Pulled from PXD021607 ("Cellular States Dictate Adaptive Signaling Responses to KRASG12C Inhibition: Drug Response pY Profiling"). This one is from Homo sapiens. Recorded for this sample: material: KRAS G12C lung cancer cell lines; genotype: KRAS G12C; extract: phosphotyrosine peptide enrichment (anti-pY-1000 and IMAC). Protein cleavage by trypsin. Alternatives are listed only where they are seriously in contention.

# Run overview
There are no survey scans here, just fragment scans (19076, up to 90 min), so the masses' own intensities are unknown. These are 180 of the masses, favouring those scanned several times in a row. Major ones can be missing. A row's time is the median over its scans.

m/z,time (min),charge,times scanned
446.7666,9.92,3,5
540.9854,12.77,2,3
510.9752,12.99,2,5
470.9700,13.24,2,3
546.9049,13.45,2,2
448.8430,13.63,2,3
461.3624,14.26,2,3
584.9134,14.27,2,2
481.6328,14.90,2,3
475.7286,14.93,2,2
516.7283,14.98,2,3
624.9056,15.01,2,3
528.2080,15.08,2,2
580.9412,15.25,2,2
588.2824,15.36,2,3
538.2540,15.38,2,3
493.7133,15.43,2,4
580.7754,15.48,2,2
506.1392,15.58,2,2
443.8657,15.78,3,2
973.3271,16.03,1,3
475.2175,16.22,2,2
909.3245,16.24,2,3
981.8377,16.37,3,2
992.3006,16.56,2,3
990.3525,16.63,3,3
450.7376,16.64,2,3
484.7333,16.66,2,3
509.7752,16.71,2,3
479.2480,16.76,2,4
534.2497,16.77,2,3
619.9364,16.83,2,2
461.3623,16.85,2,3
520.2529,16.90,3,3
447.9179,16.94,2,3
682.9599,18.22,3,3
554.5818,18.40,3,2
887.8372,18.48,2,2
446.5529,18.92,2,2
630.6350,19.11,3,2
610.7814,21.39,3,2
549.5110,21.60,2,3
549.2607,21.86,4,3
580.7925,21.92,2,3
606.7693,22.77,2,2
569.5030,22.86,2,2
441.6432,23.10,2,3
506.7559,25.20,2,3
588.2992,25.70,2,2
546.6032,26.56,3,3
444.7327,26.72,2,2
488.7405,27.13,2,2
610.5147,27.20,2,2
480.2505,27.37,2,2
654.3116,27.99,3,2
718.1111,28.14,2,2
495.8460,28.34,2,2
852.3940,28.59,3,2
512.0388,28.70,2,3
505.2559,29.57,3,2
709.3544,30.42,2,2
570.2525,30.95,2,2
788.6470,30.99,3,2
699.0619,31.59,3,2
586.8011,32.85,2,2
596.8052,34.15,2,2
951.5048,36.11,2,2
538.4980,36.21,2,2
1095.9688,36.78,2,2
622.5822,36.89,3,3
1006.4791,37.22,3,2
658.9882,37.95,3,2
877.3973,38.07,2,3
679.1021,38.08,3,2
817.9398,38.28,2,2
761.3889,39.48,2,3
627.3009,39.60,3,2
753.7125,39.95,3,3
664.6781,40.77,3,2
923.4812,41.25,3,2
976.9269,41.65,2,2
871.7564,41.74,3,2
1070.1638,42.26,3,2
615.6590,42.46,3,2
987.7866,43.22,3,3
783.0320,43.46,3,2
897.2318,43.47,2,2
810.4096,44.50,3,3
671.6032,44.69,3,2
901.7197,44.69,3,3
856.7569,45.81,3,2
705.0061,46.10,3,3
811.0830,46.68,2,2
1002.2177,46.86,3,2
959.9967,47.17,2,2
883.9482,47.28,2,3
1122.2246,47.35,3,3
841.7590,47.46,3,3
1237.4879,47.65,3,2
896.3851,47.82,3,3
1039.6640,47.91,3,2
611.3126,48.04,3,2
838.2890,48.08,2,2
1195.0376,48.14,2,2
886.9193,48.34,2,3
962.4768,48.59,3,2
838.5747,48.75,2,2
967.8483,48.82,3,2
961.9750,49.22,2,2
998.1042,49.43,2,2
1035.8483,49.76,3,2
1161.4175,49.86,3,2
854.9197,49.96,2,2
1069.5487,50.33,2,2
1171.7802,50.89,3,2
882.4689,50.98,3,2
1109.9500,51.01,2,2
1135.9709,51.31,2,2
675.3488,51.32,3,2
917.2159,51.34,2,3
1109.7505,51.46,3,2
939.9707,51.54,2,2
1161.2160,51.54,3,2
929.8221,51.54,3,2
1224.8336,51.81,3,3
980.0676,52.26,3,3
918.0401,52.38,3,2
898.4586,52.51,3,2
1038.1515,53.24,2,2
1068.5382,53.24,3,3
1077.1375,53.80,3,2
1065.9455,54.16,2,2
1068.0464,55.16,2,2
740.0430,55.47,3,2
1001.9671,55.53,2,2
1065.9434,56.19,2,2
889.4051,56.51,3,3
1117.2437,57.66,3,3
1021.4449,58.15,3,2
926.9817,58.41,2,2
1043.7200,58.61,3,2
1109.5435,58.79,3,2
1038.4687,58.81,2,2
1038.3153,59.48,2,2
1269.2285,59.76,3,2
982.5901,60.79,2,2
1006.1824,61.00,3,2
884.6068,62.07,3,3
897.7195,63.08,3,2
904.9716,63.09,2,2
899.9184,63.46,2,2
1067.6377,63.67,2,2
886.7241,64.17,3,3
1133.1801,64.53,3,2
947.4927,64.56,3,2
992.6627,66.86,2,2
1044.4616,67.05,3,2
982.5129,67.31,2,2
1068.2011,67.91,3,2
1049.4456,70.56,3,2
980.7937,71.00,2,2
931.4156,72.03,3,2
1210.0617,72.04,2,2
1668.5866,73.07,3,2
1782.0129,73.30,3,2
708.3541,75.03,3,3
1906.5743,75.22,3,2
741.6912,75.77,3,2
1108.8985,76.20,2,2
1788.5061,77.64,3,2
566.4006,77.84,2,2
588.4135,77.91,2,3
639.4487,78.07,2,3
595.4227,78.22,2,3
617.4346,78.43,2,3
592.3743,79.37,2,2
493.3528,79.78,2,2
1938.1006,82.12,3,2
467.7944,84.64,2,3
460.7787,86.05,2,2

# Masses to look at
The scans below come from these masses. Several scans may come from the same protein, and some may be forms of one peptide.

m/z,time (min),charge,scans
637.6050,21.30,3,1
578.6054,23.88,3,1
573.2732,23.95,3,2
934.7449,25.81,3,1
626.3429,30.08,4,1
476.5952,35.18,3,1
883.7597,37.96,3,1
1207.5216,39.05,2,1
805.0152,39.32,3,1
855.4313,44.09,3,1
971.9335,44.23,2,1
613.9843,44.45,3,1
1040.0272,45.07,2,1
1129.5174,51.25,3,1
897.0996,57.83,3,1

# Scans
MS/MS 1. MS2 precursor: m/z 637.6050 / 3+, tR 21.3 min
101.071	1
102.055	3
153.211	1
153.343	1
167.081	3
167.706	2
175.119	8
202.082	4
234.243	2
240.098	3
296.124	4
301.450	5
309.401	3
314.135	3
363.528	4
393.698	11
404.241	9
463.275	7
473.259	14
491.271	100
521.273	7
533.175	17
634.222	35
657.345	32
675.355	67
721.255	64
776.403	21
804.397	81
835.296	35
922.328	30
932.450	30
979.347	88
What it could be:
- (+229.16)-SSSPSEQGSNSTY(+79.97)DR - very high, 99%
Interpreted peaks: 101.071: immonium Q, 102.055: immonium E, 175.119: y1, 202.082: int SN, 296.124: int PSE-18, 314.135: int PSE, 463.275: a3, 473.259: b3-18, 491.271: b3, 533.175: y3, 634.222: y4, 657.345: b5-18, 675.355: b5, 721.255: y5, 776.403: a6, 804.397: b6, 835.296: y6, 922.328: y7, 932.450: b7, 979.347: y8

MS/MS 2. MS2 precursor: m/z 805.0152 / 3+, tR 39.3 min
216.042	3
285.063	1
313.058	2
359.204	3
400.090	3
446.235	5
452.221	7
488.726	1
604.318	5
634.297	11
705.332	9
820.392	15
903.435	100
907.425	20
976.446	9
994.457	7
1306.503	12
What it could be:
- (+229.16)-TASDTDSSY(+79.97)C(+57.02)IPTAGMSPSR - moderate, 75%
- (+229.16)-TASDTDSS(+79.97)YC(+57.02)IPTAGMSPSR - very low, 15%
Too few site-determining ions to place the modification firmly.
Interpreted peaks for the first candidate: 216.042: immonium Y(ph), 359.204: y3, 446.235: y4, 452.221: y9^2, 604.318: b4, 634.297: y6, 705.332: y7, 820.392: b6, 903.435: y9, 907.425: b7, 976.446: b8-18, 994.457: b8

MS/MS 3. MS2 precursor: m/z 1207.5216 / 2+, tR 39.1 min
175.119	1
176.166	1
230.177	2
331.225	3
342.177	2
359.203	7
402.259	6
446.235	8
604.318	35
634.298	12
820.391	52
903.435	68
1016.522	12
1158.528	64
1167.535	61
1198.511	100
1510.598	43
What it could be:
- (+229.16)-TASDTDSSY(+79.97)C(+57.02)IPTAGMSPSR with an M+1 precursor - moderate, 65%
- (+229.16)-TASDTDSS(+79.97)YC(+57.02)IPTAGMSPSR with an M+1 precursor - very low, 10%
- (+229.16)-TASDTDS(+79.97)SYC(+57.02)IPTAGMSPSR with an M+1 precursor - very low, 10%
Too few site-determining ions to place the modification firmly.
Interpreted peaks for the first candidate: 175.119: y1, 342.177: y3-17, 359.203: y3, 402.259: b2, 446.235: y4, 604.318: b4, 634.298: y6, 820.391: b6, 903.435: y9, 1016.522: y10, 1158.528: y11-18, 1198.511: parent-17^2, 1510.598: b11

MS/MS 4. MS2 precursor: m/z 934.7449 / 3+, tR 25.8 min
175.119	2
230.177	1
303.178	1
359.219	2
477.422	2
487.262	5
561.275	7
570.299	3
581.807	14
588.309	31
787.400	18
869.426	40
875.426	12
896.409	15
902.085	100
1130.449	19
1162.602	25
What it could be:
- (+229.16)-ESDK(+229.16)EDGRES(+79.97)PSY(+79.97)DTPSQR with an M+1 precursor - high, 85%
Interpreted peaks: 175.119: y1, 303.178: y2, 359.219: b1, 487.262: y4, 561.275: b3, 570.299: y5-18, 581.807: b6^2, 588.309: y5, 787.400: b10-98^2, 1130.449: y9, 1162.602: b6

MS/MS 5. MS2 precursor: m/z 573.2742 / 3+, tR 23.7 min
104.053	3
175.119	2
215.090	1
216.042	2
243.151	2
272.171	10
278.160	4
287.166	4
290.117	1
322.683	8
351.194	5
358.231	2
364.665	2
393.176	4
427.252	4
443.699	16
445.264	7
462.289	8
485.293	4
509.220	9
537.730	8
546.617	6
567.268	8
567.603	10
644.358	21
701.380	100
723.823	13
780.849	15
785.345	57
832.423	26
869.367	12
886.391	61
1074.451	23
What it could be:
- (+229.16)-GASQAGMTGY(+79.97)GRPR - very high, 99%
Interpreted peaks: 104.053: immonium M, 175.119: y1, 216.042: immonium Y(ph), 243.151: y4^2, 272.171: y2, 290.117: int GMT, 358.231: b2, 364.665: y5^2, 393.176: y6^2, 427.252: b3-18, 443.699: y7^2, 445.264: b3, 485.293: y4, 509.220: y8^2, 537.730: y9^2, 567.268: parent-18^3, 567.603: parent-18^3+i, 644.358: b5, 701.380: b6, 723.823: b12^2, 785.345: y6, 832.423: b7, 869.367: y7-17, 886.391: y7, 1074.451: y9

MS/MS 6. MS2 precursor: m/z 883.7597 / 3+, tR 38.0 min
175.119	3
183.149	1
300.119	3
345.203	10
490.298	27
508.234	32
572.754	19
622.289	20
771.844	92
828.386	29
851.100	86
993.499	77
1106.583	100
What it could be:
- (+229.16)-DRRY(+79.97)DEVPSDLPYQDTTIR with an M+1 precursor - high, 90%
Interpreted peaks: 175.119: y1, 300.119: int PSD, 490.298: y4, 508.234: b5^2, 572.754: b6^2, 622.289: b7^2, 771.844: b10^2, 828.386: b11^2, 993.499: y8, 1106.583: y9

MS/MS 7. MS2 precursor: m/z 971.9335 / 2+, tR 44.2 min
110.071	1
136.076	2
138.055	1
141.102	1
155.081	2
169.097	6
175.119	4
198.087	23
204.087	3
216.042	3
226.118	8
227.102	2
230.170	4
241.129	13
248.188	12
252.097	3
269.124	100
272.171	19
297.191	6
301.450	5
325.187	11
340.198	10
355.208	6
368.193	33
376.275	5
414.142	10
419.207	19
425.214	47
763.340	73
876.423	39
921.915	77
What it could be: no peptide assigned

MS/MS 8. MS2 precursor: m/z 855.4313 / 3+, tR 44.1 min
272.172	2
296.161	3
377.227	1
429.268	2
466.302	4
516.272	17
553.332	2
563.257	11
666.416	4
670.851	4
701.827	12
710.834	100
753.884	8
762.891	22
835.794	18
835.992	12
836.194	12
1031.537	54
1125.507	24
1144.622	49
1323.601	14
What it could be:
- (+229.16)-HVSISYDIPPTPGNTY(+79.97)QIPR - high, 90%
Interpreted peaks: 272.172: y2, 296.161: int PPT, 377.227: b5^2, 466.302: b2, 516.272: b7^2, 553.332: b3, 563.257: y9^2, 666.416: b4, 701.827: y12-18^2, 710.834: y12^2, 1031.537: b7, 1125.507: y9, 1144.622: b8, 1323.601: y11

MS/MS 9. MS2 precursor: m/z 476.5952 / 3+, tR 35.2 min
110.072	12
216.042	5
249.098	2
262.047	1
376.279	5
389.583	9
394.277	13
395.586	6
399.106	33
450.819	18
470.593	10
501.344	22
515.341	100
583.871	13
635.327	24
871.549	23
What it could be:
- (+229.16)-SLK(+229.16)LEHY(+79.97) - high, 95%
Interpreted peaks: 110.072: immonium H, 216.042: immonium Y(ph), 262.047: y1, 394.277: b3^2, 399.106: y2, 450.819: b4^2, 470.593: parent-18^3, 515.341: b5^2, 583.871: b6^2

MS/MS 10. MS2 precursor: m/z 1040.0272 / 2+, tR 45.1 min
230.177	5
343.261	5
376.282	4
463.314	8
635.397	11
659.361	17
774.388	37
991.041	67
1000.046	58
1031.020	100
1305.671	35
What it could be:
- (+229.16)-INSDDSNLY(+79.97)LTASK(+229.16) - high, 85%
Interpreted peaks: 343.261: b1, 376.282: y1, 463.314: y2, 635.397: y4, 659.361: b4, 774.388: b5, 991.041: parent-98^2, 1031.020: parent-18^2, 1305.671: y9

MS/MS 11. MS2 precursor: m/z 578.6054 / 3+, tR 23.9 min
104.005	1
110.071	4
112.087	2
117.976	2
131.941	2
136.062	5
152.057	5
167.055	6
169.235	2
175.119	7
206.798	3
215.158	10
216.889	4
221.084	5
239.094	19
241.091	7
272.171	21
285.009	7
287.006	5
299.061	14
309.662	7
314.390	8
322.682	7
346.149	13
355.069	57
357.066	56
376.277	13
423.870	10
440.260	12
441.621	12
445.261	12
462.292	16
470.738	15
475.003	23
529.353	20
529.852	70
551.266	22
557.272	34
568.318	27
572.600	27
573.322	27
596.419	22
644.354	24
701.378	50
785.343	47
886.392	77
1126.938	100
Compared with scan 5, the neutral mass is about 15.99 Da heavier. The peaks in common include that scan's b3, b5, b6, y1, y2, y6 and y7.
What it could be:
- (+229.16)-GASQAGM(+15.99)TGY(+79.97)GRPR - high, 95%
Interpreted peaks: 112.087: immonium R-17, 175.119: y1, 272.171: y2, 445.261: b3, 557.272: parent-64^3, 572.600: parent-18^3, 573.322: b4, 644.354: b5, 701.378: b6, 785.343: y6, 886.392: y7

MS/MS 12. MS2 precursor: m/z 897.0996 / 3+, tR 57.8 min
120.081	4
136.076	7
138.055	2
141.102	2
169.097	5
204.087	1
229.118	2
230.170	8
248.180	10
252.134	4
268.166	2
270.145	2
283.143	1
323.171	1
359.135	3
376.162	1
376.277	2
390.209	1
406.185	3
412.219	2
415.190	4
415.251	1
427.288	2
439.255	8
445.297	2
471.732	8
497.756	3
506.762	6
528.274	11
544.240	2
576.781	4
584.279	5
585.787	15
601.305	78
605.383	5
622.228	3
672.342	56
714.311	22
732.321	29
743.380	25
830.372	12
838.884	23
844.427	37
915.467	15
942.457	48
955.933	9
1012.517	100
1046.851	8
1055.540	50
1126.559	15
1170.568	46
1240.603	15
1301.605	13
What it could be:
- (+229.16)-AY(+79.97)TSPLIDMFNNPATAAPNSQR with an M+1 precursor - high, 90%
Interpreted peaks: 120.081: immonium F, 136.076: immonium Y, 141.102: int PA-28, 169.097: int PA, 229.118: int ID, 230.170: tag ion, 252.134: int PAT-18, 270.145: int PAT, 376.162: int FNN, 390.209: y3, 412.219: int PATAA, 439.255: int PLID, 497.756: y10-18^2, 506.762: y10^2, 544.240: b2, 584.279: y5-17, 601.305: y5, 672.342: y6, 714.311: b4-18, 732.321: b4, 743.380: y7, 844.427: y8, 915.467: y9, 942.457: b6, 1012.517: y10, 1055.540: b7, 1126.559: y11, 1170.568: b8, 1240.603: y12, 1301.605: b9

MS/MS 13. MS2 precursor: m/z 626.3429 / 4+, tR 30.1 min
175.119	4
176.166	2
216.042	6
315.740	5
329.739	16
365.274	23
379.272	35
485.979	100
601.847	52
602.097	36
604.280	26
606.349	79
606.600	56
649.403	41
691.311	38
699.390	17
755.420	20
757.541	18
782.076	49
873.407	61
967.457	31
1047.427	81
What it could be:
- (+229.16)-K(+229.16)AVPK(+229.16)EDIY(+79.97)SGGGGGGSR - high, 90%
Interpreted peaks: 175.119: y1, 216.042: immonium Y(ph), 329.739: b2^2, 379.272: b3^2, 485.979: b7^3, 601.847: parent-98^4, 602.097: parent-98^4+i, 604.280: y8, 691.311: y9, 699.390: int PK(+229.16)ED, 757.541: b3, 873.407: y15^2, 1047.427: y11

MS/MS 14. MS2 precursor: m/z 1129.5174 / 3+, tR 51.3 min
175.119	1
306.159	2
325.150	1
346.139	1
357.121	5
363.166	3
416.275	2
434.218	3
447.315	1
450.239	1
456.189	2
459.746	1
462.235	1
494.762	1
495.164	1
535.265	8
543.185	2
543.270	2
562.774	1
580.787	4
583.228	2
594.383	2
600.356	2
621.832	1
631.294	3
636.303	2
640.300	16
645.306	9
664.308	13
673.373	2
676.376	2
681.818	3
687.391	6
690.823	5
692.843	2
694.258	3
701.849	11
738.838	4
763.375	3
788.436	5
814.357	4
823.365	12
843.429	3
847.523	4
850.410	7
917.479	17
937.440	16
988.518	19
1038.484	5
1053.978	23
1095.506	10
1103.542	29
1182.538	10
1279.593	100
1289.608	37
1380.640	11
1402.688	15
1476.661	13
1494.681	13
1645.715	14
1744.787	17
What it could be:
- (+229.16)-VSPSSTEADGELY(+79.97)VFNTPSGTSSVETQMR with an M+1 precursor - very high, 99%
Interpreted peaks: 175.119: y1, 306.159: y2, 357.121: int LY(+79.97), 363.166: int FNT, 416.275: b2, 434.218: y3, 456.189: int LY(+79.97)V, 462.235: int VFNT, 535.265: y4, 543.185: int GELY(+79.97), 600.356: b4, 631.294: y12-18^2, 640.300: y12^2, 664.308: y5, 681.818: y13-18^2, 687.391: b5, 690.823: y13^2, 738.838: y14-18^2, 763.375: y6, 788.436: b6, 850.410: y7, 917.479: b7, 937.440: y8, 988.518: b8, 1038.484: y9, 1095.506: y10, 1103.542: b9, 1182.538: y11, 1279.593: y12, 1289.608: b11, 1380.640: y13, 1402.688: b12, 1476.661: y14-18, 1494.681: y14, 1645.715: b13, 1744.787: b14

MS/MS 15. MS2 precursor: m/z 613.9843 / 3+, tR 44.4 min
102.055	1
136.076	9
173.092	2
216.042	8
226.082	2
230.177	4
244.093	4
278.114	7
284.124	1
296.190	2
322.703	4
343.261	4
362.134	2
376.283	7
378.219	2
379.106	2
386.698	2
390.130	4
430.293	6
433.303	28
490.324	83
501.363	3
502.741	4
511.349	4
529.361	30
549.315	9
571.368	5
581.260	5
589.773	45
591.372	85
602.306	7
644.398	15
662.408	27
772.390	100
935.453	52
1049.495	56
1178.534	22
What it could be:
- (+229.16)-ISVY(+79.97)YNEATGGK(+229.16) - very high, 99%
Interpreted peaks: 102.055: immonium E, 136.076: immonium Y, 173.092: int AT, 216.042: immonium Y(ph), 226.082: int NE-18, 244.093: int NE, 296.190: y4^2, 322.703: y5-18^2, 343.261: b1, 376.283: y1, 430.293: b2, 433.303: y2, 490.324: y3, 501.363: a3, 511.349: b3-18, 529.361: b3, 591.372: y4, 644.398: y5-18, 662.408: y5, 772.390: b4, 935.453: b5, 1049.495: b6, 1178.534: b7

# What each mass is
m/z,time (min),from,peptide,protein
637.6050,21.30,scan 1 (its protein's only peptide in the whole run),(+229.16)-SSSPSEQGSNSTY(+79.97)DR,DDR2 (rests on one peptide)
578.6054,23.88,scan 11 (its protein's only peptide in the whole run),(+229.16)-GASQAGM(+15.99)TGY(+79.97)GRPR,TAGLN (rests on one peptide)
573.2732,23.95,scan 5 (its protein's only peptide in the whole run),(+229.16)-GASQAGMTGY(+79.97)GRPR,TAGLN (rests on one peptide)
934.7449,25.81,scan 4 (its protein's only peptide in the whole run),(+229.16)-ESDK(+229.16)EDGRES(+79.97)PSY(+79.97)DTPSQR with an M+1 precursor,SLC4A7 (rests on one peptide)
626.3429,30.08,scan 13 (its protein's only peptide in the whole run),(+229.16)-K(+229.16)AVPK(+229.16)EDIY(+79.97)SGGGGGGSR,HNRNPA0 (rests on one peptide)
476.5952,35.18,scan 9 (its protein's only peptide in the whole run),(+229.16)-SLK(+229.16)LEHY(+79.97),CD151 (rests on one peptide)
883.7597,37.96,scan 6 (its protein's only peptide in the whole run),(+229.16)-DRRY(+79.97)DEVPSDLPYQDTTIR with an M+1 precursor,MARVELD2 (rests on one peptide)
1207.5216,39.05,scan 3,(+229.16)-TASDTDSSY(+79.97)C(+57.02)IPTAGMSPSR with an M+1 precursor (site uncertain),GAB1
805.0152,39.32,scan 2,(+229.16)-TASDTDSSY(+79.97)C(+57.02)IPTAGMSPSR (site uncertain),GAB1
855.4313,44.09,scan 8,(+229.16)-HVSISYDIPPTPGNTY(+79.97)QIPR,GAB1
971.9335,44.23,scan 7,not assigned,-
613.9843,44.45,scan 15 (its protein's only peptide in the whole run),(+229.16)-ISVY(+79.97)YNEATGGK(+229.16),TUBB (rests on one peptide)
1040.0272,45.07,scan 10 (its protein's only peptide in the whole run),(+229.16)-INSDDSNLY(+79.97)LTASK(+229.16),RAB34 (rests on one peptide)
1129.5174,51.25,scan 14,(+229.16)-VSPSSTEADGELY(+79.97)VFNTPSGTSSVETQMR with an M+1 precursor,GAB1
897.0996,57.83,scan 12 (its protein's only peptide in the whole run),(+229.16)-AY(+79.97)TSPLIDMFNNPATAAPNSQR with an M+1 precursor,BAIAP2L1 (rests on one peptide)

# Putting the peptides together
- Scans 2, 3, 8 and 14: 3 peptides of GRB2-associated-binding protein 1 (GAB1, Q13480). These scans cover residues 273-321 and 365-384 of its 694 residues.